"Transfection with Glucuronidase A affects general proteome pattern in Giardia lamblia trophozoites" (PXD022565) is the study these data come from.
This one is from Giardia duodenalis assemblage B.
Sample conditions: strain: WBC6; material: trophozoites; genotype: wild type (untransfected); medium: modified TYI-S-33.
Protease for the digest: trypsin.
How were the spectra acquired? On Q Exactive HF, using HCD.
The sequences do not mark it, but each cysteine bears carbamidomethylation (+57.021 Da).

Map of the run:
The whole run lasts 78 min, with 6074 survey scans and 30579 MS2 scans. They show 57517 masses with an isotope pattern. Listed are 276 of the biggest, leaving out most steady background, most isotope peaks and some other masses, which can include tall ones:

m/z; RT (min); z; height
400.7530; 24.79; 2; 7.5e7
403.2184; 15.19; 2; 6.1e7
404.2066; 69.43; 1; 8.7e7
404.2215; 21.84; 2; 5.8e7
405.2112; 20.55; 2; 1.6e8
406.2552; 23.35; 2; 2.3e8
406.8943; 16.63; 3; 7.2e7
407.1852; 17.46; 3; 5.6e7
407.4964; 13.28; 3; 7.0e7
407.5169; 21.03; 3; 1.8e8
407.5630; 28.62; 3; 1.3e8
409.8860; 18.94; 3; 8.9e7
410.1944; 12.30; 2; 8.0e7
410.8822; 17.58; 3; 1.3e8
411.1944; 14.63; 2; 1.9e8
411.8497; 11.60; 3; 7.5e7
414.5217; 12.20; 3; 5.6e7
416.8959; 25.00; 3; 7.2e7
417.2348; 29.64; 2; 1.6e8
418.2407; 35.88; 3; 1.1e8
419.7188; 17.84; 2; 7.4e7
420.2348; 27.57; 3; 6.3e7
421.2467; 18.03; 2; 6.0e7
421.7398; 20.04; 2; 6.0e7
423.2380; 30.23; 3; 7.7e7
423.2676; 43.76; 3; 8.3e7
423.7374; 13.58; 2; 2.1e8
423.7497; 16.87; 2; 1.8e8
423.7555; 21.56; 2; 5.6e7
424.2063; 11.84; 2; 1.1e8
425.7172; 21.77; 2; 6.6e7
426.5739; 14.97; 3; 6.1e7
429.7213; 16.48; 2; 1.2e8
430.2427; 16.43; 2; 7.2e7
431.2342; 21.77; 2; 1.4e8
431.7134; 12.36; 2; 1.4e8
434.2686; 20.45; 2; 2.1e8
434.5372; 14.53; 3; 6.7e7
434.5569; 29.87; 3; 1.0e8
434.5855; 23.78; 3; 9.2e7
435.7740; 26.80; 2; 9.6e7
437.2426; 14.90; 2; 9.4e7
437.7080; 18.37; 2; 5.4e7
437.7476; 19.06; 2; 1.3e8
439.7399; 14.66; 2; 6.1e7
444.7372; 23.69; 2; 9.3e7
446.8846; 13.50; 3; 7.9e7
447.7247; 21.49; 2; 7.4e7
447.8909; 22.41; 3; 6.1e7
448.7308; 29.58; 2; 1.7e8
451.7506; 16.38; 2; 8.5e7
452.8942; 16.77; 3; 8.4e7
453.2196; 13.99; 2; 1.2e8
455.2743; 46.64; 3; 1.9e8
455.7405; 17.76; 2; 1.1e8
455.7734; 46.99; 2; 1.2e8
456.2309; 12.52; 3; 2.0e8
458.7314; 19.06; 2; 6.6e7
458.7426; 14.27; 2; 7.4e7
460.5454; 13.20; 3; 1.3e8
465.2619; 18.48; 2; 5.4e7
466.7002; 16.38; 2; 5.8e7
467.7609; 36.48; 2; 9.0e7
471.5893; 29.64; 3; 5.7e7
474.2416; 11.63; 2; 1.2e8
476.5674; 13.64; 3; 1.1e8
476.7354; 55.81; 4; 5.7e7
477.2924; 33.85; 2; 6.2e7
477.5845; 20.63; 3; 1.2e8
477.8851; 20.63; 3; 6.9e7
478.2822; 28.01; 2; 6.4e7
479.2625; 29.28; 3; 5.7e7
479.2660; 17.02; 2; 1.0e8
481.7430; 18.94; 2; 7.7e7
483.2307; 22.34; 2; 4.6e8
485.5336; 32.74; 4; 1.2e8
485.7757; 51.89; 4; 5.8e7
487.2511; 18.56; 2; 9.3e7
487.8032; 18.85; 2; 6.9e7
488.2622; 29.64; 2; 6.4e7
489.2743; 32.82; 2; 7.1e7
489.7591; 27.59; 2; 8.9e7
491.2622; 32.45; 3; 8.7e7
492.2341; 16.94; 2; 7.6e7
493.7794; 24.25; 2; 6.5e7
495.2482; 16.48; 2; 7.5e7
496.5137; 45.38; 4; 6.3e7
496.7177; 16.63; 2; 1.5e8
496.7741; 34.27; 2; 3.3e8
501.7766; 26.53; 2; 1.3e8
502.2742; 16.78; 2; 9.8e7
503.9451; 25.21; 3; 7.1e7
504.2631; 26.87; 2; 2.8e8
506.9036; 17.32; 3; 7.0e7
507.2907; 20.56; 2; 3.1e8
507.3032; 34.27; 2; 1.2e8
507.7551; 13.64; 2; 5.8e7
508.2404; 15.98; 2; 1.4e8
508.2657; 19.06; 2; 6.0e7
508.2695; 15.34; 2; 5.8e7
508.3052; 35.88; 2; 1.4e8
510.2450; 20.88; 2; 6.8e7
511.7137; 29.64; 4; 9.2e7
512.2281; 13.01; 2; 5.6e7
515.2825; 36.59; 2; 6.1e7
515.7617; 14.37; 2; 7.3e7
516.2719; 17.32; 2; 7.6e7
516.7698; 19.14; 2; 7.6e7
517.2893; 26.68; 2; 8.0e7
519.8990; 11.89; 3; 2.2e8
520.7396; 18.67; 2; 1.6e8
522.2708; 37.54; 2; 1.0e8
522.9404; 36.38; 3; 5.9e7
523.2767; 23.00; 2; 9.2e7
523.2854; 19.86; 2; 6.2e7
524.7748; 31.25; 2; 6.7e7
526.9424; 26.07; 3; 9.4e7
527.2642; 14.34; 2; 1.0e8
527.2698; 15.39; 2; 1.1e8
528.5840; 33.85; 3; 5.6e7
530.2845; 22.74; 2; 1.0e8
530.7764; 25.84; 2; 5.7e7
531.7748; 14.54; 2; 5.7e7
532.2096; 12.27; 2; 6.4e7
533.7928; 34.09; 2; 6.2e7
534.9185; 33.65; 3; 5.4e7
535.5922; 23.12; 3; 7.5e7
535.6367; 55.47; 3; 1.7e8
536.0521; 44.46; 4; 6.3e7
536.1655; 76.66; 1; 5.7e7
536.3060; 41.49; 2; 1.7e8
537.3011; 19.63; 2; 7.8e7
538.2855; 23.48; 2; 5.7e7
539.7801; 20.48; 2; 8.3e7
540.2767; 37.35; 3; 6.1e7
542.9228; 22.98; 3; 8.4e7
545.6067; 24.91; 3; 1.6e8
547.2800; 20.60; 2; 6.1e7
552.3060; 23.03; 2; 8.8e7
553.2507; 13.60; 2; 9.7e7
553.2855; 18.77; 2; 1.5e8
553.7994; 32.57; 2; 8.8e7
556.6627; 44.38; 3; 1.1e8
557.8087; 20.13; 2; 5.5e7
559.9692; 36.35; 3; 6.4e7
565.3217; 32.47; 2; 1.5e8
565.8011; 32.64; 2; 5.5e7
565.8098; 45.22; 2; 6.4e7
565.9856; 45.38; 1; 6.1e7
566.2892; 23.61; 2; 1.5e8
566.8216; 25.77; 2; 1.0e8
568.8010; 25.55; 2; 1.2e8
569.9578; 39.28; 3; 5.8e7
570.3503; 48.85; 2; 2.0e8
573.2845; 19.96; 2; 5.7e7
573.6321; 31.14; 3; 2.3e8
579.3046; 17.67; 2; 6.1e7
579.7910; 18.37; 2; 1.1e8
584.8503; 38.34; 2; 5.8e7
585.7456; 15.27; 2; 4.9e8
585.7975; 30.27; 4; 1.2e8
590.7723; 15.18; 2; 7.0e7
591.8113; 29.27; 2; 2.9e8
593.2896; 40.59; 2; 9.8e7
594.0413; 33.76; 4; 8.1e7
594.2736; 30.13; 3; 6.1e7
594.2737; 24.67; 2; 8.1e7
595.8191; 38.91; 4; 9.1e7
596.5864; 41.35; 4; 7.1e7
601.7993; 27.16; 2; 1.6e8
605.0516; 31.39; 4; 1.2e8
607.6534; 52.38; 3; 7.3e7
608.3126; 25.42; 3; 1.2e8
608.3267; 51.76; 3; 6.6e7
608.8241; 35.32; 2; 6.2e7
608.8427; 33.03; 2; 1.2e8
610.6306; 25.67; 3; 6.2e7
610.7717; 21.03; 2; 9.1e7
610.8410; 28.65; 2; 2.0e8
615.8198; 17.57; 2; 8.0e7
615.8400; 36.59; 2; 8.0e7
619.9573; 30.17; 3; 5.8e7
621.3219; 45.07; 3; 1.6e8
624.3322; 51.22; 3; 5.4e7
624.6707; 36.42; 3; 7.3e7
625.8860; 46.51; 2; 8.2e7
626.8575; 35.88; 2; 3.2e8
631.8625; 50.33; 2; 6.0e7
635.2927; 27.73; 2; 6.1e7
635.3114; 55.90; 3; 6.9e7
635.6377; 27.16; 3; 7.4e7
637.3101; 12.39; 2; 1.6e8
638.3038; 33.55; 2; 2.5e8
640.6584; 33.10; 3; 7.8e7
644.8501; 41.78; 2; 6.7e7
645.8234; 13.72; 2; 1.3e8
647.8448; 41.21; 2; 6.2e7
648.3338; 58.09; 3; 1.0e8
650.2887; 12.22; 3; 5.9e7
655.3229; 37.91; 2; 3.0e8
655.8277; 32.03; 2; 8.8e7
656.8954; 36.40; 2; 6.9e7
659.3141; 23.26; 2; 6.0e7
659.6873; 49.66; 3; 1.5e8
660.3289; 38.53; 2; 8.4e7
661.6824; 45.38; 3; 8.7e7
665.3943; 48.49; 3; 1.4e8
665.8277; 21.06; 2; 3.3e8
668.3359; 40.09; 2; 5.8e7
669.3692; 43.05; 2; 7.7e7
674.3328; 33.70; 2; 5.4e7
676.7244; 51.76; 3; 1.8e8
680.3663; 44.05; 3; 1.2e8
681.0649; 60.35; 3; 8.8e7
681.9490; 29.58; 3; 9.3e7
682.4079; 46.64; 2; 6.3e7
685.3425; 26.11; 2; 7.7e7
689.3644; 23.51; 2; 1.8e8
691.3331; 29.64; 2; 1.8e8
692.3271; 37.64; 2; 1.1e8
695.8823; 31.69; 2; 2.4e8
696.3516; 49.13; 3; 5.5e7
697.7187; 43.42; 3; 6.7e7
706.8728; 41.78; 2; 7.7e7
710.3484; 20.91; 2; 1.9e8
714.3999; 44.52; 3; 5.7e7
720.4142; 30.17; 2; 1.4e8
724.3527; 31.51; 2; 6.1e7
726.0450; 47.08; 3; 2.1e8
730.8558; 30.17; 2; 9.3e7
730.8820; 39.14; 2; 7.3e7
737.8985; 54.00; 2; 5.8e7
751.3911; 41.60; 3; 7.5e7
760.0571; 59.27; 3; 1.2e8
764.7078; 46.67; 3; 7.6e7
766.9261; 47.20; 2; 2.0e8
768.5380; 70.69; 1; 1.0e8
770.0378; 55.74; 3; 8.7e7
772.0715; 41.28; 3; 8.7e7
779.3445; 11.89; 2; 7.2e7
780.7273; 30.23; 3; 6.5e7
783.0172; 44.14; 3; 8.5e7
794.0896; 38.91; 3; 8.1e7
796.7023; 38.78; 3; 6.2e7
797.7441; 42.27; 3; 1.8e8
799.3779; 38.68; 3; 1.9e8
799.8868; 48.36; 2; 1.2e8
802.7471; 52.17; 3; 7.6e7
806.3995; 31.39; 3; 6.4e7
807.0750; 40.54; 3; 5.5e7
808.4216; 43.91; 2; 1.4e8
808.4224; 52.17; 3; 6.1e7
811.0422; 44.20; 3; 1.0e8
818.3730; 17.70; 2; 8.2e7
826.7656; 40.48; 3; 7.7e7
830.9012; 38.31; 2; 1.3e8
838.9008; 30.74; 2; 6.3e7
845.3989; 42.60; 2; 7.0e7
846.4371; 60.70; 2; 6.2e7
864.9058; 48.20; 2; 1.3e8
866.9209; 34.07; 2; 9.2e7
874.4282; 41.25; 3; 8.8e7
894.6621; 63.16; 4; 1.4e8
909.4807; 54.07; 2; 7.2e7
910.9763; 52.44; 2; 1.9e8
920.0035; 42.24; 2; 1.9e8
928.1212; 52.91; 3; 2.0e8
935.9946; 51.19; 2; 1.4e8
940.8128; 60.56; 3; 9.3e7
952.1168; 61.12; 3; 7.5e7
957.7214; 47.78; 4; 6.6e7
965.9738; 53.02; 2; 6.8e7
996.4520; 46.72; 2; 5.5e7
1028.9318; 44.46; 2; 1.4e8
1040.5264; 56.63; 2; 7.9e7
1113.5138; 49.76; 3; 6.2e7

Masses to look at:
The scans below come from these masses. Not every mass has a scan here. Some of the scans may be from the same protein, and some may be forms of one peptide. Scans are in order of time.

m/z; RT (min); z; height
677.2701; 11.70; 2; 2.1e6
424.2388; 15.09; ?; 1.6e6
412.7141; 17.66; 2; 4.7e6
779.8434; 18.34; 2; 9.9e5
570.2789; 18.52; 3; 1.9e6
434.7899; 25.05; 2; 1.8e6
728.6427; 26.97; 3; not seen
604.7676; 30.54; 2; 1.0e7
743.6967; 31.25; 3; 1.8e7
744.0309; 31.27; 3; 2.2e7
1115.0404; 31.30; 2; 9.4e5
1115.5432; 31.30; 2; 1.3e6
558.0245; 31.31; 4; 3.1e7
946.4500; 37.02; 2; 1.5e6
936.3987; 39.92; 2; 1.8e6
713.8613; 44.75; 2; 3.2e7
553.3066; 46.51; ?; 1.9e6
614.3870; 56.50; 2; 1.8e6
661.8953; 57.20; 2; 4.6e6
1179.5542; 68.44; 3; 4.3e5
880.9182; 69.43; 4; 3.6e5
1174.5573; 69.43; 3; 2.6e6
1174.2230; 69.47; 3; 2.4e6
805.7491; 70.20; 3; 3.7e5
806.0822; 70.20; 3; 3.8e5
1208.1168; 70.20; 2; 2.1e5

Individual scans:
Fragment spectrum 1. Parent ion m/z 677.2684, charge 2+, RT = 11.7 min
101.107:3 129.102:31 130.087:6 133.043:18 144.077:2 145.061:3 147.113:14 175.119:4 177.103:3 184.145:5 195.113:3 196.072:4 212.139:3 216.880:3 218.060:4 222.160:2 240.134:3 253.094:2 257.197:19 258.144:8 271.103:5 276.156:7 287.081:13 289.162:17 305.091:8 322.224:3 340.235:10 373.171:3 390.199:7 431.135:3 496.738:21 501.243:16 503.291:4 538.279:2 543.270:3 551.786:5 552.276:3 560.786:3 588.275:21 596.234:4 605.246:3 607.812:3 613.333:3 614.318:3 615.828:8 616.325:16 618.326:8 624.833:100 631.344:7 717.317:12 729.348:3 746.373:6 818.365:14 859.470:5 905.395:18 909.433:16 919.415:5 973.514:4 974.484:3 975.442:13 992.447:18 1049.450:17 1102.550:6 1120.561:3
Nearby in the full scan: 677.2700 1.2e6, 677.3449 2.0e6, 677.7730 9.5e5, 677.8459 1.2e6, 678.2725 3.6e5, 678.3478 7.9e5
Potential peptides:
1. GSCGSSTESPDNR (confidence 99%)
From: Cytosolic Fe-S cluster assembly factor NUBP1 homolog (QR46_2027, A0A132NV53)
Fragment matches: imm(C(cam)) at 133.043, b2 at 145.061, y1 at 175.119, b3-H2O at 287.081, y2 at 289.162, b3 at 305.091, b5-H2O at 431.135, y4 at 501.243, y5 at 588.275, y11-H2O 2+ at 596.234, y11 2+ at 605.246, y6 at 717.317, y7 at 818.365, y8 at 905.395, y10 at 1049.450

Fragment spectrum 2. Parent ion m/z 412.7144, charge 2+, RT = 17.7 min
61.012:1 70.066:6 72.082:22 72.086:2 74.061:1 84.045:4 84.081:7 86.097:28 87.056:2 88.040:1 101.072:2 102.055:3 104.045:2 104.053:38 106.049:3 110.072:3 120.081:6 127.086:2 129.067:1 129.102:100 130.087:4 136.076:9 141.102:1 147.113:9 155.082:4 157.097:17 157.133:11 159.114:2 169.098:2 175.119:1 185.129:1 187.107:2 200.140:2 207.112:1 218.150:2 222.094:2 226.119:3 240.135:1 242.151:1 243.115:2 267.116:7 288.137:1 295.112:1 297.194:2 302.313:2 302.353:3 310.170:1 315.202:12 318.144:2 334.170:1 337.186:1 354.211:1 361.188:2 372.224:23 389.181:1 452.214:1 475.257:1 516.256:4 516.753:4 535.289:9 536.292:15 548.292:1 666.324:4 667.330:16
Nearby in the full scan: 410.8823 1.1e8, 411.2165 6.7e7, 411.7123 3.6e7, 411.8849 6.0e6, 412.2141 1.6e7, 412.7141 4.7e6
Potential peptides:
1. GVMYGPAK picked at isotope +2 (confidence 99%)
From: Glutamate dehydrogenase (QR46_0935, A0A132NY99)
Fragment matches: imm(P) at 70.066, imm(V) at 72.082, imm(K-NH3) at 84.081, imm(M) at 104.053, internal GP-CO at 127.086, a2 at 129.102, y1-NH3 at 130.087, imm(Y) at 136.076, internal PA-CO at 141.102, y1 at 147.113, internal GP at 155.082, b2 at 157.097, internal PA at 169.098, y2-H2O at 200.140, y2 at 218.150, internal GPA at 226.119, internal MY-CO at 267.116, b3 at 288.137, internal MY at 295.112, y3-H2O at 297.194, y3 at 315.202, internal YGP at 318.144, y4-H2O at 354.211, y4 at 372.224, internal YGPA at 389.181, y5 at 535.289, y5 M+1 at 536.292, y6 at 666.324, y6 M+1 at 667.330

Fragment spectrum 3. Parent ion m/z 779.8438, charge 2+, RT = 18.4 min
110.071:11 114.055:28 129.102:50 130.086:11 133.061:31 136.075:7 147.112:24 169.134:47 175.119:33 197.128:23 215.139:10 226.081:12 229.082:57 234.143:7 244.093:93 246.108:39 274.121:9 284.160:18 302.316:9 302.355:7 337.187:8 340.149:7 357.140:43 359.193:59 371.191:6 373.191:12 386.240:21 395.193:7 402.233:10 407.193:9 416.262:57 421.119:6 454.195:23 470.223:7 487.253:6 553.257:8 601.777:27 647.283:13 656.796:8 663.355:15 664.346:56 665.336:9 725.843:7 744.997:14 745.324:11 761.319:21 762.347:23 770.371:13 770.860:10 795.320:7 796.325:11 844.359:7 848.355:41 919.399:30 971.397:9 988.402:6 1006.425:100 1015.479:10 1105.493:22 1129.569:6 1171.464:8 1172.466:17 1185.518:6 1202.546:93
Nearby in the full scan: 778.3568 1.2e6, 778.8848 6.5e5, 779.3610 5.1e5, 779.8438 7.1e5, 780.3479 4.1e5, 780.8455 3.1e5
Potential peptides:
1. [Acetyl]-ADQPVSASNCQPDK (confidence 99%)
From: Cytosolic Fe-S cluster assembly factor NUBP1 homolog (QR46_2027, A0A132NV53)
Fragment matches: b1 at 114.055, y1-H2O at 129.102, y1-NH3 at 130.086, y1 at 147.112, internal PV-CO at 169.134, internal PV at 197.128, b2 at 229.082, internal DQ at 244.093, internal SAS at 246.108, internal PVS at 284.160, b3 at 357.140, y3 at 359.193, b4 at 454.195, y4-NH3 at 470.223, y4 at 487.253, b5 at 553.257, y11 2+ at 601.777, y5 at 647.283, y12-H2O 2+ at 656.796, y6 at 761.319, y7 at 848.355, y8 at 919.399, y9 at 1006.425, y10 at 1105.493, y11-NH3 at 1185.518, y11 at 1202.546

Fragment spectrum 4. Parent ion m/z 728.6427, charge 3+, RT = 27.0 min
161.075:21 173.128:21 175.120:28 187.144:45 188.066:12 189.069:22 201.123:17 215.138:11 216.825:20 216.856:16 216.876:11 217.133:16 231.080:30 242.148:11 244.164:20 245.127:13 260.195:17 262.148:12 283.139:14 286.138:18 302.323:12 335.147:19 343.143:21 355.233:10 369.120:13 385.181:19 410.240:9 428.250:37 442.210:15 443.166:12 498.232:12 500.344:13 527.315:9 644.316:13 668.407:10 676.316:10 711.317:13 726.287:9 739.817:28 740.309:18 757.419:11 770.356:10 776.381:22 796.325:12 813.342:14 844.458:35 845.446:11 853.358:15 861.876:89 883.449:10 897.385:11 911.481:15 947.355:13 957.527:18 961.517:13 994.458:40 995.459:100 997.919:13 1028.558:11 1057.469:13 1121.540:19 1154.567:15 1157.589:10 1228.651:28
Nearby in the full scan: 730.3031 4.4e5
Potential peptides:
1. GMGGSAPFGGGGGGMNDGRVECR picked at isotope +1 (confidence 90%)
Fragment matches: a2 at 161.075, y1 at 175.120, b2 at 189.069, y2 at 335.147, b6-H2O at 443.166, y14 2+ at 711.317, y15 2+ at 739.817, y6 at 776.381, y16 2+ at 813.342, y17-NH3 2+ at 853.358, y17 2+ at 861.876, y18 2+ at 897.385, y21 2+ at 997.919

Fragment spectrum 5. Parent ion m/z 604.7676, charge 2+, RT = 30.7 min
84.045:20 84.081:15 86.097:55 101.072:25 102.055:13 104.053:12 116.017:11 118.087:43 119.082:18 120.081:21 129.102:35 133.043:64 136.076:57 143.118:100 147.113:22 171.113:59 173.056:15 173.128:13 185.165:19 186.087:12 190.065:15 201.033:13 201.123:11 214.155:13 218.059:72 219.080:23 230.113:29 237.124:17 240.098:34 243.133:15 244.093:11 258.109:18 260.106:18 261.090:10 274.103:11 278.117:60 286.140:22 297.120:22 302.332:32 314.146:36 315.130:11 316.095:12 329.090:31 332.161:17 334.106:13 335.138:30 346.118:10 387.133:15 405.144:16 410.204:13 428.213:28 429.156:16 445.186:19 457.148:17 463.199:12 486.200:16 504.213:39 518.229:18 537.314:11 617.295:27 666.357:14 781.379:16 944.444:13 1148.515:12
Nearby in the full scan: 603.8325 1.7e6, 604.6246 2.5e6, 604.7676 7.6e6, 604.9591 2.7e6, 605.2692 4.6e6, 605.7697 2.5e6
Potential peptides:
1. VADSMIEQGCV (confidence 99%)
From: Glutamate dehydrogenase (QR46_0935, A0A132NY99)
Fragment matches: imm(E-H2O) at 84.045, imm(L/I) at 86.097, imm(Q) at 101.072, imm(E) at 102.055, imm(M) at 104.053, y1 at 118.087, imm(C(cam)) at 133.043, a2 at 143.118, b2 at 171.113, y2-H2O at 260.106, internal ADS at 274.103, y2 at 278.117, b3 at 286.140, internal EQG-H2O at 297.120, internal EQG at 315.130, internal DSM-H2O at 316.095, internal SMI at 332.161, internal DSM at 334.106, y3 at 335.138, internal QGC at 346.118, internal ADSM at 405.144, internal IEQG at 428.213, y4-H2O at 445.186, y4 at 463.199, b5-H2O at 486.200, b5 at 504.213, b6 at 617.295

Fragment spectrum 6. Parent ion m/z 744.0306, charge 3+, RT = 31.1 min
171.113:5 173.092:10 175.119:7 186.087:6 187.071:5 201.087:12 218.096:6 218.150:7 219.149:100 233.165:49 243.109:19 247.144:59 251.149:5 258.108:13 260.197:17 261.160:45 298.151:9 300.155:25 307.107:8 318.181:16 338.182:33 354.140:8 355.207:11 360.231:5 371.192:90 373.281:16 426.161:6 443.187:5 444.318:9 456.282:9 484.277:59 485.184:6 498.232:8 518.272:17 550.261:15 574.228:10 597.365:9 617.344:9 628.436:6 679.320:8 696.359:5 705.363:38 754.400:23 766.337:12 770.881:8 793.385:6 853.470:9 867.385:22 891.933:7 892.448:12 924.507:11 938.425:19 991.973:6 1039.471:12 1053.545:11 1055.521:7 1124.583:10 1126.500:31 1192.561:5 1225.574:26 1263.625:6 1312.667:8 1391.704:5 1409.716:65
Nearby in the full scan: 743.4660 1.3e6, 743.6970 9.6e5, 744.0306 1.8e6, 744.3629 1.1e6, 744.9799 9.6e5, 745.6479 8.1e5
Potential peptides:
1. FVAEGANMPSTAEAVHVYHAK picked at isotope +1 (confidence 99%)
From: Glutamate dehydrogenase (QR46_0935, A0A132NY99)
Fragment matches: internal VA at 171.113, internal TA at 173.092, internal AN at 186.087, internal EG at 187.071, internal AE at 201.087, y2 at 218.150, a2 at 219.149, internal GAN at 243.109, b2 at 247.144, internal AEG at 258.108, internal VAE at 300.155, b3 at 318.181, y3-NH3 at 338.182, y3 at 355.207, internal AEAV at 371.192, y4 at 518.272, y5 at 617.344, y13-H2O 2+ at 696.359, y13 2+ at 705.363, y6 at 754.400, y14 2+ at 770.881, y7 at 853.470, y17 2+ at 891.933, y8 at 924.507, y19 2+ at 991.973, y9 at 1053.545, y10 at 1124.583, y12 at 1312.667, y13-H2O at 1391.704, y13 at 1409.716

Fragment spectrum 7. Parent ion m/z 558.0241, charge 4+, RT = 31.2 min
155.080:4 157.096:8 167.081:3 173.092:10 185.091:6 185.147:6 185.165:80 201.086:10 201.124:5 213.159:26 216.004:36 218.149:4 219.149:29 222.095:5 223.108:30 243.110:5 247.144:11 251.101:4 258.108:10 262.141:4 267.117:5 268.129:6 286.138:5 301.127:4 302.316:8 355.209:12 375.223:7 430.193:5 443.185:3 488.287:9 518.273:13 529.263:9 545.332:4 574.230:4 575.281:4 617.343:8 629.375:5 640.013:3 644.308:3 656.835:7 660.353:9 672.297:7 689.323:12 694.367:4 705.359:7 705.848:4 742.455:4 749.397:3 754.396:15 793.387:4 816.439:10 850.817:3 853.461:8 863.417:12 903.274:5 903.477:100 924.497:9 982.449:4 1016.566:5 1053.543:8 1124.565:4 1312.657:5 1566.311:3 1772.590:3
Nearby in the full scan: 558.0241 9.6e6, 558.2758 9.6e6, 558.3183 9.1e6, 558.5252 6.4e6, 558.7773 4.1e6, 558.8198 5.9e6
Potential peptides:
1. FVAEGANMPSTAEAVHVYHAK (confidence 99%)
From: Glutamate dehydrogenase (QR46_0935, A0A132NY99)
Fragment matches: y2-NH3 at 201.124, y2 at 218.149, a2 at 219.149, internal GAN at 243.110, b2 at 247.144, internal AEG at 258.108, internal PST-H2O at 268.129, internal PST at 286.138, y3 at 355.209, y4 at 518.273, b6 at 575.281, y5 at 617.343, y12 2+ at 656.835, b7-NH3 at 672.297, b7 at 689.323, y13 2+ at 705.359, y6 at 754.396, y7 at 853.461, y16 2+ at 863.417, y8 at 924.497, y9 at 1053.543, y10 at 1124.565, y12 at 1312.657

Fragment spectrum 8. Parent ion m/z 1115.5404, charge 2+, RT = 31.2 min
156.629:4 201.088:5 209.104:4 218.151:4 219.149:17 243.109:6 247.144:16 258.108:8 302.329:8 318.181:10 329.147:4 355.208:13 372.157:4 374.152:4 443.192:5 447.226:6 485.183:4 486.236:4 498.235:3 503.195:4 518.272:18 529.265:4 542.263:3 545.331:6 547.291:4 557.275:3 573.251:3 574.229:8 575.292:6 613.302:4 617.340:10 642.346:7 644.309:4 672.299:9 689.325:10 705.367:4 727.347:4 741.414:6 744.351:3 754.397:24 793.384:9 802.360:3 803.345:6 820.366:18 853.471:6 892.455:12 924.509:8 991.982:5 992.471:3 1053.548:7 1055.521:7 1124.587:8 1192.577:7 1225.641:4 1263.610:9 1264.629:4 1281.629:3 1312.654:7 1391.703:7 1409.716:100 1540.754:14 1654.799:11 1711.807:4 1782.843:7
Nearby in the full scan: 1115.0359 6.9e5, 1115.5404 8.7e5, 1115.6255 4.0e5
Potential peptides:
1. FVAEGANMPSTAEAVHVYHAK picked at isotope +1 (confidence 99%)
From: Glutamate dehydrogenase (QR46_0935, A0A132NY99)
Fragment matches: internal AE at 201.088, internal HA at 209.104, y2 at 218.151, a2 at 219.149, internal GAN at 243.109, b2 at 247.144, internal AEG at 258.108, b3 at 318.181, internal AEGA at 329.147, y3 at 355.208, b4 at 447.226, b5-H2O at 486.236, y4 at 518.272, a6 at 547.291, b6-H2O at 557.275, b6 at 575.292, y5 at 617.340, b7-NH3 at 672.299, b7 at 689.325, y13 2+ at 705.367, y6 at 754.397, b8-H2O at 802.360, b8-NH3 at 803.345, b8 at 820.366, y7 at 853.471, y8 at 924.509, y19 2+ at 991.982, y9 at 1053.548, y10 at 1124.587, y11 at 1225.641, y12 at 1312.654, y13-H2O at 1391.703, y13 at 1409.716, y14 at 1540.754, y15 at 1654.799, b17 at 1711.807, y17 at 1782.843

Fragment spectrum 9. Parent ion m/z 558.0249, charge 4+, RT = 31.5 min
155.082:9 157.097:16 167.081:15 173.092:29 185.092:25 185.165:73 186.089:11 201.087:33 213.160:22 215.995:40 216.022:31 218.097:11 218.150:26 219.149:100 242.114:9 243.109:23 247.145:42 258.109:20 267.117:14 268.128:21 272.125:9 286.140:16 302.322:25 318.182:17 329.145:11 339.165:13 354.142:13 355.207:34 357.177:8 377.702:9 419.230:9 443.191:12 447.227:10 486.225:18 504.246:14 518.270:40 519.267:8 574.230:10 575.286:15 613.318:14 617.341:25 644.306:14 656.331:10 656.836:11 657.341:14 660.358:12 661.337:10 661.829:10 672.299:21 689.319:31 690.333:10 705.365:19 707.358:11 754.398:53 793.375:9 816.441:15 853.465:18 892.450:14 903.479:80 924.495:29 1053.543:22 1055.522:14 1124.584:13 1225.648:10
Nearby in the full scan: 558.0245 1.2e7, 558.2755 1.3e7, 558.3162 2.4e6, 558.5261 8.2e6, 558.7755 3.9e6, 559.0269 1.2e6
The same precursor as scan 7 and at about the same time. Recurring here: scan 7's y5, y6, y7, y8, y9, y10, y12 2+ and y13 2+.
Potential peptides:
1. FVAEGANMPSTAEAVHVYHAK (confidence 99%)
From: Glutamate dehydrogenase (QR46_0935, A0A132NY99)
Fragment matches: internal TA-H2O at 155.082, internal PS-CO at 157.097, internal PS-H2O at 167.081, internal TA at 173.092, internal PS at 185.092, internal AN at 186.089, internal AE at 201.087, y2 at 218.150, a2 at 219.149, internal GAN at 243.109, b2 at 247.145, internal AEG at 258.109, internal PST-H2O at 268.128, internal AEA at 272.125, internal PST at 286.140, b3 at 318.182, internal AEGA at 329.145, y3 at 355.207, internal VAEG at 357.177, y6 2+ at 377.702, a4 at 419.230, b4 at 447.227, b5 at 504.246, y4 at 518.270, b6 at 575.286, y11 2+ at 613.318, y5 at 617.341, y12 2+ at 656.836, y12 2+ M+1 at 657.341, b7-NH3 at 672.299, b7 at 689.319, y13 2+ at 705.365, y6 at 754.398, y7 at 853.465, y8 at 924.495, y9 at 1053.543, y10 at 1124.584, y11 at 1225.648

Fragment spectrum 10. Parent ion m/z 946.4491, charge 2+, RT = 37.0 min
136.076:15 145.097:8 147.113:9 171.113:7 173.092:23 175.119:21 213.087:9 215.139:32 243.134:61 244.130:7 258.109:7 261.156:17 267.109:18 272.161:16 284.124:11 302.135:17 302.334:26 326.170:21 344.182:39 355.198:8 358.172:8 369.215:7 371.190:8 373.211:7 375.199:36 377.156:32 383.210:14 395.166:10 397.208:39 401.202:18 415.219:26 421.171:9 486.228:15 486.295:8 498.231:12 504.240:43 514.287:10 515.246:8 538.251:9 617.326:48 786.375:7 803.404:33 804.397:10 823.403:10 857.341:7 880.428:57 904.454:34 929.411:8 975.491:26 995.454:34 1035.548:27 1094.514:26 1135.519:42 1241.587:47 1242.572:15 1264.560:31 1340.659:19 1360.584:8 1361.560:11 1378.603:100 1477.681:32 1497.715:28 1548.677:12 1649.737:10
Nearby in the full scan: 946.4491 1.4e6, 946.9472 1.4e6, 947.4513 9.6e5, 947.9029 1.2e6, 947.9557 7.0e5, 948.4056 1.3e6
Potential peptides:
1. IETAVNECATWLENNK (confidence 99%)
Fragment matches: internal TA-CO at 145.097, y1 at 147.113, internal AV at 171.113, internal TA at 173.092, a2 at 215.139, b2 at 243.134, y2-NH3 at 244.130, y2 at 261.156, internal TAV at 272.161, internal ETA-H2O at 284.124, internal ETA at 302.135, b3-H2O at 326.170, b3 at 344.182, y3-NH3 at 358.172, y3 at 375.199, b4-H2O at 397.208, internal ETAV at 401.202, b4 at 415.219, y4-H2O at 486.228, a5 at 486.295, y4 at 504.240, b5 at 514.287, y5 at 617.326, y6-NH3 at 786.375, y6 at 803.404, y7 at 904.454, y8 at 975.491, y9 at 1135.519, y10 at 1264.560, y11-H2O at 1360.584, y11 at 1378.603, y12 at 1477.681

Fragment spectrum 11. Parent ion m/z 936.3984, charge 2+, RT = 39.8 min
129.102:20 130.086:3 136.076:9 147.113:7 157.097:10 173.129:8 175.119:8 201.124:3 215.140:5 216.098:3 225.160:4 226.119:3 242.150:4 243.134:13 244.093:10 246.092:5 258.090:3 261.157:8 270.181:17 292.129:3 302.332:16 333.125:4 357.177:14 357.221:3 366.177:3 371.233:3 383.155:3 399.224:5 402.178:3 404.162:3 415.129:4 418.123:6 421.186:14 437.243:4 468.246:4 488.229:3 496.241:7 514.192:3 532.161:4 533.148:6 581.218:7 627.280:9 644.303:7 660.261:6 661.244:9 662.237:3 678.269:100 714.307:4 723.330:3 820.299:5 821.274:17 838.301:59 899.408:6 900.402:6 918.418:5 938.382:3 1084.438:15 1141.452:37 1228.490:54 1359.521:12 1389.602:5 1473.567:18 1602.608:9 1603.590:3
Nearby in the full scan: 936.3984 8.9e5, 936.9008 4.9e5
Potential peptides:
1. GVIENMSGFVCPCCNK (confidence 99%)
From: Cytosolic Fe-S cluster assembly factor NUBP1 homolog (QR46_2027, A0A132NV53)
Fragment matches: a2 at 129.102, y1-NH3 at 130.086, y1 at 147.113, b2 at 157.097, internal IE-CO at 215.140, internal EN-CO at 216.098, internal IE at 243.134, internal EN at 244.093, internal NM at 246.092, internal CP at 258.090, y2 at 261.157, b3 at 270.181, internal SGF at 292.129, internal NMS at 333.125, internal IEN at 357.177, b4 at 399.224, y3-NH3 at 404.162, internal CPC at 418.123, y3 at 421.186, b5-NH3 at 496.241, internal PCCN at 532.161, y4 at 581.218, b6-NH3 at 627.280, b6 at 644.303, y5-NH3 at 661.244, y5 at 678.269, b7-NH3 at 714.307, y6-NH3 at 821.274, y6 at 838.301, y8 at 1084.438, y9 at 1141.452, y10 at 1228.490, y11 at 1359.521, y12 at 1473.567, y13 at 1602.608

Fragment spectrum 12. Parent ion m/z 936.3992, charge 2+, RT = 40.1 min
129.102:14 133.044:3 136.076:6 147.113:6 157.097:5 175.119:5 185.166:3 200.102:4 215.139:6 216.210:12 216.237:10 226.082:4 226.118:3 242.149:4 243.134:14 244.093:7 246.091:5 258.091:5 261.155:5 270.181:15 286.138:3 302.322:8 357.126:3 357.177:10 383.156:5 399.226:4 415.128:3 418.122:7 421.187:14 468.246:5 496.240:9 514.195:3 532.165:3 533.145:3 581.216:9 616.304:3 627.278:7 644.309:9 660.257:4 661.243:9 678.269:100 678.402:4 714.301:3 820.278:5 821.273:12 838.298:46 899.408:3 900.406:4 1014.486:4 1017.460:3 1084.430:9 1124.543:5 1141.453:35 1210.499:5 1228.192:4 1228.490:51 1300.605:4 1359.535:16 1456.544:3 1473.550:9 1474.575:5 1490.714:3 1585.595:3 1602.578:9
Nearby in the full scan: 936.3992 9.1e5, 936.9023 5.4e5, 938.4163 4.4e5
Same precursor as scan 11 and at about the same time. The peaks in common include that scan's y3, y4, y5, y6, y8, y9, y10 and y11.
Potential peptides:
1. GVIENMSGFVCPCCNK (confidence 99%)
From: Cytosolic Fe-S cluster assembly factor NUBP1 homolog (QR46_2027, A0A132NV53)
Fragment matches: a2 at 129.102, imm(C(cam)) at 133.044, y1 at 147.113, b2 at 157.097, internal IE-CO at 215.139, internal EN-H2O at 226.082, internal IE at 243.134, internal EN at 244.093, internal NM at 246.091, internal CP at 258.091, y2 at 261.155, b3 at 270.181, internal IEN at 357.177, b4 at 399.226, internal CPC at 418.122, y3 at 421.187, b5-NH3 at 496.240, internal PCCN at 532.165, y4 at 581.216, b6-NH3 at 627.278, b6 at 644.309, y5-NH3 at 661.243, y5 at 678.269, y6-NH3 at 821.273, y6 at 838.298, b10-NH3 at 1017.460, y8 at 1084.430, y9 at 1141.453, y10 at 1228.490, y11 at 1359.535, y12-NH3 at 1456.544, y13-NH3 at 1585.595

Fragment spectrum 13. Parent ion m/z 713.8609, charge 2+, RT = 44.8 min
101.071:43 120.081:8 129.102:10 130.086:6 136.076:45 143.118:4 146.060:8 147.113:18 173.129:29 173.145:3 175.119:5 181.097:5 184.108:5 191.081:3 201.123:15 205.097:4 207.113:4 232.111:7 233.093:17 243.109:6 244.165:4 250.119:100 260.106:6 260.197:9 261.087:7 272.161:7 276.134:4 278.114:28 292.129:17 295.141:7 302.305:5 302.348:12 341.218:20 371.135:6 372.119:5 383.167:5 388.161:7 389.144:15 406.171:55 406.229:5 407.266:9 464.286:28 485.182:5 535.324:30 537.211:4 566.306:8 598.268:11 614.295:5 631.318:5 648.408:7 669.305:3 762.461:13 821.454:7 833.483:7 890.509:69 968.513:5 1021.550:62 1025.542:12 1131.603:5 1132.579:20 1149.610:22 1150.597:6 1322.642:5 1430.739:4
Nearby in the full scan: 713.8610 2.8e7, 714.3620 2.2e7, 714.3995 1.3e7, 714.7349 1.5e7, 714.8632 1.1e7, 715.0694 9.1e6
Potential peptides:
1. NYQMGANIAGFLK (confidence 99%)
From: Glutamate dehydrogenase (QR46_0935, A0A132NY99)
Fragment matches: imm(Q) at 101.071, imm(F) at 120.081, y1-H2O at 129.102, y1-NH3 at 130.086, imm(Y) at 136.076, y1 at 147.113, internal GF at 205.097, internal GAN at 243.109, a2 at 250.119, b2-H2O at 260.106, y2 at 260.197, b2-NH3 at 261.087, internal AGF at 276.134, b2 at 278.114, internal YQ at 292.129, b3-H2O at 388.161, b3-NH3 at 389.144, b3 at 406.171, y3 at 407.266, y4 at 464.286, y5 at 535.324, b4 at 537.211, y6 at 648.408, y8 at 833.483, y9 at 890.509, y10 at 1021.550, y11-NH3 at 1132.579, y11 at 1149.610

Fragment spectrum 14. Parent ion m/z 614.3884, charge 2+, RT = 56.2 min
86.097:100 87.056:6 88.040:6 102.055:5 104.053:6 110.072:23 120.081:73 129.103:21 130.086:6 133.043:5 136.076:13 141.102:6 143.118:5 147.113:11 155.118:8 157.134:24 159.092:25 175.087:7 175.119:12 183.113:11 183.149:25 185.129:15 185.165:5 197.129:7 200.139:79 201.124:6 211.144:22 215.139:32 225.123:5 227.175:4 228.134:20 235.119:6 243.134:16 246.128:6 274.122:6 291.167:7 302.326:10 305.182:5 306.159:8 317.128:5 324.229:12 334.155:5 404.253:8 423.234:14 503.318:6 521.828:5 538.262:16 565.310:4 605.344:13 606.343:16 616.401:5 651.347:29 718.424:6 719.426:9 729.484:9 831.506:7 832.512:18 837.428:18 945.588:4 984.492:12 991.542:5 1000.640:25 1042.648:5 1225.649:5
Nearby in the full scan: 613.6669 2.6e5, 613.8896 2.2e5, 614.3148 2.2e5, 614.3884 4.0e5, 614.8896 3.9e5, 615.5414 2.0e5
Potential peptides:
1. NIGTIILVLSGK (confidence 99%)
From: Cytosolic Fe-S cluster assembly factor NUBP1 homolog (QR46_2027, A0A132NV53)
Fragment matches: imm(L/I) at 86.097, a1 at 87.056, y1-H2O at 129.103, y1-NH3 at 130.086, y1 at 147.113, a2 at 200.139, b2 at 228.134, y3 at 291.167, y4 at 404.253, y5 at 503.318, y6 at 616.401, y7 at 729.484, y10 at 1000.640

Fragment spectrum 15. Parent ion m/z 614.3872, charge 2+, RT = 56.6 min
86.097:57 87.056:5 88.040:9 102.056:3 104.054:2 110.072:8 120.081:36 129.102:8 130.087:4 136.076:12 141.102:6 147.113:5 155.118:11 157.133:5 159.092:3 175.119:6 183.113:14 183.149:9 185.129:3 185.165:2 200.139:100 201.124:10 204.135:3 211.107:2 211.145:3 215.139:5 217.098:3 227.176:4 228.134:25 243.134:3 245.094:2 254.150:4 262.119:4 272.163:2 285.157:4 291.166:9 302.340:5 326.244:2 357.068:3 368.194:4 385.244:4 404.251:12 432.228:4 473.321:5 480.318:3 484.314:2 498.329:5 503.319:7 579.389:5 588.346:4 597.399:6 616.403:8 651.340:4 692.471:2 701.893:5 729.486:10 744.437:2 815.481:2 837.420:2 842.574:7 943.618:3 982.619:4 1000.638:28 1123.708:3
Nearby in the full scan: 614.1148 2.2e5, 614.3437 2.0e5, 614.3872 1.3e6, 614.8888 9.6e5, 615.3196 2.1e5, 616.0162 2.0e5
The same precursor as scan 14 and at about the same time. Recurring here: that scan's b2, y1, y3, y4, y5, y6, y7 and y10.
Potential peptides:
1. NIGTIILVLSGK (confidence 99%)
From: Cytosolic Fe-S cluster assembly factor NUBP1 homolog (QR46_2027, A0A132NV53)
Fragment matches: imm(L/I) at 86.097, a1 at 87.056, y1-H2O at 129.102, y1-NH3 at 130.087, y1 at 147.113, internal LS-H2O at 183.113, a2 at 200.139, internal LS at 201.124, y2 at 204.135, b2-NH3 at 211.107, internal TI at 215.139, internal II at 227.176, b2 at 228.134, b3 at 285.157, y3 at 291.166, internal ILV at 326.244, b4-H2O at 368.194, internal IGTI at 385.244, y4 at 404.251, y5 at 503.319, y6 at 616.403, y7 at 729.486, y8 at 842.574, y9 at 943.618, y10 at 1000.638

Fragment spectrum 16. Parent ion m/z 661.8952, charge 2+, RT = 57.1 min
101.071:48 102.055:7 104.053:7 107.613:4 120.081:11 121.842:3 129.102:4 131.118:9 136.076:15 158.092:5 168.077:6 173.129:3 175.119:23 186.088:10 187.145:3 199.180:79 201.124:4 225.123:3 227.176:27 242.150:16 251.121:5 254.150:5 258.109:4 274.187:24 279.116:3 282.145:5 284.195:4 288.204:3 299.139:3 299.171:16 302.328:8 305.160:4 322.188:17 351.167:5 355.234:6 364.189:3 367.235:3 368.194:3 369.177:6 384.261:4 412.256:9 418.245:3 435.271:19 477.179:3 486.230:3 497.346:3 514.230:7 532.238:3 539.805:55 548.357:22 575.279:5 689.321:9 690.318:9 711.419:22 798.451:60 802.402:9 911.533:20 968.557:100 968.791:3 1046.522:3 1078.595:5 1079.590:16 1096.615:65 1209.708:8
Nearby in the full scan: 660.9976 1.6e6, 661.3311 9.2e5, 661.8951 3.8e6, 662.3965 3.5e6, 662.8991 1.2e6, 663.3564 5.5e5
Potential peptides:
1. ILQGLSYLLFR (confidence 99%)
Fragment matches: imm(Q) at 101.071, imm(F) at 120.081, imm(Y) at 136.076, y1-NH3 at 158.092, internal LS-CO at 173.129, y1 at 175.119, internal QG at 186.088, a2 at 199.180, internal LS at 201.124, b2 at 227.176, internal LQ at 242.150, internal LQG at 299.171, y2-NH3 at 305.160, y2 at 322.188, b3 at 355.234, internal LSY at 364.189, a4 at 384.261, b4 at 412.256, y3-NH3 at 418.245, y3 at 435.271, y9-H2O 2+ at 539.805, y4 at 548.357, y5 at 711.419, y6 at 798.451, y7 at 911.533, y8 at 968.557, y9-H2O at 1078.595, y9-NH3 at 1079.590, y9 at 1096.615, y10 at 1209.708

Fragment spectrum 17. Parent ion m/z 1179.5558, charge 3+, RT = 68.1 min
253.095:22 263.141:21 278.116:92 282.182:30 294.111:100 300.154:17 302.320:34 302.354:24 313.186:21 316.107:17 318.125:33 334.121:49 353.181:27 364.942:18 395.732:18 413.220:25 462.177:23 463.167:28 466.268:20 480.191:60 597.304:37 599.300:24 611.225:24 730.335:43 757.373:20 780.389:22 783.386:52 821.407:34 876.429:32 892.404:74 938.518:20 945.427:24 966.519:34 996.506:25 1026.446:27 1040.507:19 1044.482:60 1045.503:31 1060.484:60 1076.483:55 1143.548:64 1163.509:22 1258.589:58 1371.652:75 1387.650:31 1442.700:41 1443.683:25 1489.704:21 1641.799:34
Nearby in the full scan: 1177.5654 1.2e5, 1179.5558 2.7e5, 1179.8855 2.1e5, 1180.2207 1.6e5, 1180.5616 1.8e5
Potential peptides:
1. HFNMTVTNVVDIAQAMLAQNSSSPSPALMWM[Oxidation]Q picked at isotope +1 (confidence 85%)
2. something else (confidence 15%)
Fragment matches: internal PAL at 282.182, y2 at 294.111, internal DIA at 300.154, internal NVV at 313.186, internal MW at 318.125, internal WM[Oxidation] at 334.121, internal PSPA at 353.181, internal PALM at 413.220, y3-H2O at 462.177, y3-NH3 at 463.167, internal PSPAL at 466.268, y3 at 480.191, internal PSPALM at 597.304, internal PALMW at 599.300, y4 at 611.225, b6 at 730.335, b15 2+ at 821.407, y7 at 892.404, b8 at 945.427, b9 at 1044.482, y9 at 1076.483, b10 at 1143.548, y10 at 1163.509, b11 at 1258.589, b12 at 1371.652, b13 at 1442.700, b15 at 1641.799

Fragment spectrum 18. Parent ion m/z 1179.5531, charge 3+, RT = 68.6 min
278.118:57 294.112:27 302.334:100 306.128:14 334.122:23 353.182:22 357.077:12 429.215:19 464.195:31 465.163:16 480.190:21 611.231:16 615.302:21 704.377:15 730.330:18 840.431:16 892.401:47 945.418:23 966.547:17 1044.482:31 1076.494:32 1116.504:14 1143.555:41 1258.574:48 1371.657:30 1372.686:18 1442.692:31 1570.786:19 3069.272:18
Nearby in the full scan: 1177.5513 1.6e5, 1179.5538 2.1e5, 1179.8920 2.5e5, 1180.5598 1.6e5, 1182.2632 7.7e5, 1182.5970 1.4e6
Potential peptides:
1. HFNMTVTNVVDIAQAMLAQNSSSPSPALM[Oxidation]WMQ picked at isotope +1 (confidence 45%)
2. HFNMTVTNVVDIAQAMLAQNSSSPSPALMWM[Oxidation]Q picked at isotope +1 (confidence 35%)
3. HFNMTVTNVVDIAQAMLAQN[Deamidated]SSSPSPALM[Oxidation]WMQ (confidence 5%)
4. something else (confidence 15%)
Fragment matches (best match): y2 at 278.118, internal M[Oxidation]W at 334.122, internal PSPA at 353.182, internal PALM[Oxidation] at 429.215, y3 at 464.195, internal M[Oxidation]WM at 465.163, y4 at 611.231, b6 at 730.330, y7 at 892.401, b8 at 945.418, b9 at 1044.482, y9 at 1076.494, b10 at 1143.555, b11 at 1258.574, b12 at 1371.657, b13 at 1442.692, b14 at 1570.786

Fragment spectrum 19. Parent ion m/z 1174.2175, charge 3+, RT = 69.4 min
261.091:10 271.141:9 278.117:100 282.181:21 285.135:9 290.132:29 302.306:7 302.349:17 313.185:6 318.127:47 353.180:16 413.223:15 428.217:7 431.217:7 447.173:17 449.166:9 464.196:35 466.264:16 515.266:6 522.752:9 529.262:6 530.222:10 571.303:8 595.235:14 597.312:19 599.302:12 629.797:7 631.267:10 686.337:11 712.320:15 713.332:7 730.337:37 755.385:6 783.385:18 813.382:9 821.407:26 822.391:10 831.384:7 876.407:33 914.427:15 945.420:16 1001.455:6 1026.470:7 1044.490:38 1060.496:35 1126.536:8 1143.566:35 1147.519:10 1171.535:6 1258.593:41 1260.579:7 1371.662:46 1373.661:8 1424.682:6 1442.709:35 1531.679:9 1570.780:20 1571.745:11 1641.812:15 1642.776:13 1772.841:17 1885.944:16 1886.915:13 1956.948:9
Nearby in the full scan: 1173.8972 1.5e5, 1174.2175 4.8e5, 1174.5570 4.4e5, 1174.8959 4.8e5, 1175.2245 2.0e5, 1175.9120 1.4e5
Potential peptides:
1. HFNMTVTNVVDIAQAMLAQN[Deamidated]SSSPSPALMWMQ (confidence 60%)
2. HFNMTVTNVVDIAQAMLAQNSSSPSPALMWMQ picked at isotope +1 (confidence 15%)
3. HFNMTVTNVVDIAQAMLAQ[Deamidated]NSSSPSPALMWMQ (confidence 10%)
Deamidation and a 13C precursor both add about 1 Da.
Fragment matches (best match): y2-NH3 at 261.091, internal AQA at 271.141, y2 at 278.117, internal PAL at 282.181, b2 at 285.135, internal MW-CO at 290.132, internal NVV at 313.185, internal MW at 318.127, internal PSPA at 353.180, internal PALM at 413.223, internal NVVD at 428.217, y3-NH3 at 447.173, internal MWM at 449.166, y3 at 464.196, internal PSPAL at 466.264, b9 2+ at 522.752, b4 at 530.222, y4 at 595.235, internal PALMW at 599.302, b11 2+ at 629.797, b5 at 631.267, b12 2+ at 686.337, b6-H2O at 712.320, b13-NH3 2+ at 713.332, b6 at 730.337, b7-H2O at 813.382, b15 2+ at 821.407, b7 at 831.384, y7 at 876.407, b8 at 945.420, b9-H2O at 1026.470, b9 at 1044.490, y9 at 1060.496, b10-NH3 at 1126.536, b10 at 1143.566, y10 at 1147.519, b11 at 1258.593, b12 at 1371.662, b13-H2O at 1424.682, b13 at 1442.709, b14 at 1570.780, b15 at 1641.812, b16 at 1772.841, b17 at 1885.944, b18 at 1956.948

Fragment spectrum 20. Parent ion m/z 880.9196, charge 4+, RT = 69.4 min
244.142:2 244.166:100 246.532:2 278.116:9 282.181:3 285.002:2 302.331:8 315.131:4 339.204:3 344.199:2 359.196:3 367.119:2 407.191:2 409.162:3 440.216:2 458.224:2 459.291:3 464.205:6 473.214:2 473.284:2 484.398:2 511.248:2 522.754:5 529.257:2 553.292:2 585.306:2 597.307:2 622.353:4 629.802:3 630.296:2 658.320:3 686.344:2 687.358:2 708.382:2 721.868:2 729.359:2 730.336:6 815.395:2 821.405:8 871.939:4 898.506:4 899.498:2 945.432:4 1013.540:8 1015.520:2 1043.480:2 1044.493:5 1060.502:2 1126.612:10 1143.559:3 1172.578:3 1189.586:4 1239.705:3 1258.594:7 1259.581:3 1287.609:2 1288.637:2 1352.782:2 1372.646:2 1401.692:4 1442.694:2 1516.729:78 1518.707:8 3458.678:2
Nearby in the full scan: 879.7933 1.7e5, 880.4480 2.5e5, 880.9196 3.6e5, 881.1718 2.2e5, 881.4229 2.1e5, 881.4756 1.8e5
Potential peptides:
1. HFNMTVTNVVDIAQAMLAQNSSSPSPALMWMQ picked at isotope +1 (confidence 85%)
2. something else (confidence 15%)
Fragment matches: y2 at 278.116, b7-H2O 2+ at 407.191, y3 at 464.205, b8 2+ at 473.214, b9 2+ at 522.754, b11 2+ at 629.802, b12 2+ at 686.344, b13 2+ at 721.868, b6 at 730.336, b15 2+ at 821.405, b8 at 945.432, y9-NH3 at 1043.480, b9 at 1044.493, y9 at 1060.502, b10 at 1143.559, b11 at 1258.594, b13 at 1442.694

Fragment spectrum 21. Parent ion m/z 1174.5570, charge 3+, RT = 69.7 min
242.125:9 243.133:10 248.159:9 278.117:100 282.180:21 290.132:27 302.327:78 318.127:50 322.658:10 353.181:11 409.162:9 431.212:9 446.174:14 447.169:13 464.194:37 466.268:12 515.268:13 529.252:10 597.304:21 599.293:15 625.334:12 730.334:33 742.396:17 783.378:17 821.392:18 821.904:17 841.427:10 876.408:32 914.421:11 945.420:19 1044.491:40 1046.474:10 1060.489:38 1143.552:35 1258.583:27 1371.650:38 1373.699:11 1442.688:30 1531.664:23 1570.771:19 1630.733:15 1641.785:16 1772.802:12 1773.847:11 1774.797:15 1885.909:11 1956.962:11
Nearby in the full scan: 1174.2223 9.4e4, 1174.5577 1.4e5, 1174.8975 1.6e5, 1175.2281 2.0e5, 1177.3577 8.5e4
Potential peptides:
1. HFNMTVTNVVDIAQAMLAQNSSSPSPALMWMQ picked at isotope +2 (confidence 85%)
2. something else (confidence 15%)
Fragment matches: y2 at 278.117, internal PAL at 282.180, internal MW-CO at 290.132, internal MW at 318.127, internal PSPA at 353.181, internal LMW at 431.212, y3-NH3 at 447.169, y3 at 464.194, internal PSPALM at 597.304, b6 at 730.334, b15 2+ at 821.392, y7 at 876.408, b8 at 945.420, b9 at 1044.491, y9 at 1060.489, b10 at 1143.552, b11 at 1258.583, b12 at 1371.650, b13 at 1442.688, b14 at 1570.771, b15 at 1641.785, b17 at 1885.909, b18 at 1956.962

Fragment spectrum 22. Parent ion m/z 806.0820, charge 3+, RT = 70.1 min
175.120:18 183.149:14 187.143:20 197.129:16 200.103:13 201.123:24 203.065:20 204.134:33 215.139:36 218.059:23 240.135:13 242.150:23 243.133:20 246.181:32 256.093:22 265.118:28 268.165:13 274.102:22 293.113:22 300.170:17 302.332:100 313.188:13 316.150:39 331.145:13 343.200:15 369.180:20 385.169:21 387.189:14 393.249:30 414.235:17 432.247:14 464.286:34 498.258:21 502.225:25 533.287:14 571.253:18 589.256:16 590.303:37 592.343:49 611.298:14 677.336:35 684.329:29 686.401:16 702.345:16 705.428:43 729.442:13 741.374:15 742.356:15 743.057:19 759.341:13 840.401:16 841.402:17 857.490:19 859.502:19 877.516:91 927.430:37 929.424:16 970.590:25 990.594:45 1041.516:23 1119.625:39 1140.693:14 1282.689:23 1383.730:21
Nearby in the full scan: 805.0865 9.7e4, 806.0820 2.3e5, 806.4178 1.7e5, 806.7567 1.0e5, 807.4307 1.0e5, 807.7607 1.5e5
Potential peptides:
1. SDIWSLGCITYELATLQAFVK picked at isotope +1 (confidence 99%)
Fragment matches: y3 2+ at 197.129, b2 at 203.065, y2 at 246.181, internal LQA at 313.188, b3 at 316.150, internal LGC at 331.145, y3 at 393.249, internal ATLQ at 414.235, y4 at 464.286, b4 at 502.225, b5-H2O at 571.253, b5 at 589.256, y5 at 592.343, b6-H2O at 684.329, b6 at 702.345, y6 at 705.428, y8-H2O at 859.502, y8 at 877.516, y9 at 990.594, y10 at 1119.625, y11 at 1282.689, y12 at 1383.730

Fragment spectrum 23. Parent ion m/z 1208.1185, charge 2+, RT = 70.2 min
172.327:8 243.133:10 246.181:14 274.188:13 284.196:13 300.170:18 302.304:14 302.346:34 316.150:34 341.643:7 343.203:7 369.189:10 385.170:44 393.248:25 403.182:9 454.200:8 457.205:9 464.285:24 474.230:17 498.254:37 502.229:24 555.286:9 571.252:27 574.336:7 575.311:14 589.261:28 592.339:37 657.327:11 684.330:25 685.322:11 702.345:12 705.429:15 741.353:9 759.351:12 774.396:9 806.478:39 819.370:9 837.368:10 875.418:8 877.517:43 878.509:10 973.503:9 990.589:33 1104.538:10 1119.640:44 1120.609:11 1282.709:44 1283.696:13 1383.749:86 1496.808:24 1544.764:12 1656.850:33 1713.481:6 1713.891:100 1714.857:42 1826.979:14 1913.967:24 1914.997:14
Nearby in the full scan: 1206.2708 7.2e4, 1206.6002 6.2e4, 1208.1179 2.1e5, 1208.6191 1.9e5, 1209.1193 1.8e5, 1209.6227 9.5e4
Potential peptides:
1. SDIWSLGCITYELATLQAFVK (confidence 99%)
Fragment matches: internal EL at 243.133, y2 at 246.181, internal IW at 300.170, b3 at 316.150, y3 at 393.248, y4 at 464.285, b4 at 502.229, b5-H2O at 571.252, y5-NH3 at 575.311, b5 at 589.261, y5 at 592.339, b6-H2O at 684.330, b6 at 702.345, y6 at 705.429, b7-H2O at 741.353, y7 at 806.478, y8 at 877.517, y9 at 990.589, y10 at 1119.640, y11 at 1282.709, y12 at 1383.749, y14 at 1656.850, y15 at 1713.891, y16 at 1826.979

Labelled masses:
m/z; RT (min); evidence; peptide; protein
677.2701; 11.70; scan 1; GSCGSSTESPDNR; Cytosolic Fe-S cluster assembly factor NUBP1 homolog (A0A132NV53)
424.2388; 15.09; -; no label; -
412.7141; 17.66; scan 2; GVMYGPAK picked at isotope +2; Glutamate dehydrogenase (A0A132NY99)
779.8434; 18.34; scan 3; [Acetyl]-ADQPVSASNCQPDK; Cytosolic Fe-S cluster assembly factor NUBP1 homolog (A0A132NV53)
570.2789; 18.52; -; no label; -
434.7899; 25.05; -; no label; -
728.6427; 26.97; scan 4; GMGGSAPFGGGGGGMNDGRVECR picked at isotope +1; -
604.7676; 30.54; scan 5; VADSMIEQGCV; Glutamate dehydrogenase (A0A132NY99)
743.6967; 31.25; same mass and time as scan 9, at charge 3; FVAEGANMPSTAEAVHVYHAK; Glutamate dehydrogenase (A0A132NY99)
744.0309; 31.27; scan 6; FVAEGANMPSTAEAVHVYHAK picked at isotope +1; Glutamate dehydrogenase (A0A132NY99)
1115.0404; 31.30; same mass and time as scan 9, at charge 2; FVAEGANMPSTAEAVHVYHAK; Glutamate dehydrogenase (A0A132NY99)
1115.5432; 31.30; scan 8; FVAEGANMPSTAEAVHVYHAK picked at isotope +1; Glutamate dehydrogenase (A0A132NY99)
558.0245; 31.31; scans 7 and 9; FVAEGANMPSTAEAVHVYHAK; Glutamate dehydrogenase (A0A132NY99)
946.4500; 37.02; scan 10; IETAVNECATWLENNK; -
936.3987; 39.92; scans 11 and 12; GVIENMSGFVCPCCNK; Cytosolic Fe-S cluster assembly factor NUBP1 homolog (A0A132NV53)
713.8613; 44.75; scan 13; NYQMGANIAGFLK; Glutamate dehydrogenase (A0A132NY99)
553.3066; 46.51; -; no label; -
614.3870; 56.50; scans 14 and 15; NIGTIILVLSGK; Cytosolic Fe-S cluster assembly factor NUBP1 homolog (A0A132NV53)
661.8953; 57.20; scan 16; ILQGLSYLLFR; -
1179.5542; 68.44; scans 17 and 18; HFNMTVTNVVDIAQAMLAQNSSSPSPALMWM[Oxidation]Q picked at isotope +1; -
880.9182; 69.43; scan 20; HFNMTVTNVVDIAQAMLAQNSSSPSPALMWMQ picked at isotope +1; -
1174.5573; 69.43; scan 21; HFNMTVTNVVDIAQAMLAQNSSSPSPALMWMQ picked at isotope +2; -
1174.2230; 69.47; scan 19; HFNMTVTNVVDIAQAMLAQN[Deamidated]SSSPSPALMWMQ (uncertain); -
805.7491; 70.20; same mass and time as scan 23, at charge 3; SDIWSLGCITYELATLQAFVK; -
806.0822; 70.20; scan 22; SDIWSLGCITYELATLQAFVK picked at isotope +1; -
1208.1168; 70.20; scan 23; SDIWSLGCITYELATLQAFVK; -

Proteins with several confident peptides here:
- Scans 1, 3, 11, 12, 14 and 15: 4 peptides of Cytosolic Fe-S cluster assembly factor NUBP1 homolog (QR46_2027, A0A132NV53). These scans cover residues 2-15, 23-35, 43-54 and 238-253 of its 322 residues.
- Scans 2, 5, 6, 7, 8, 9 and 13: 4 peptides of Glutamate dehydrogenase (QR46_0935, A0A132NY99). These scans cover residues 343-371 and 426-449 of its 449 residues.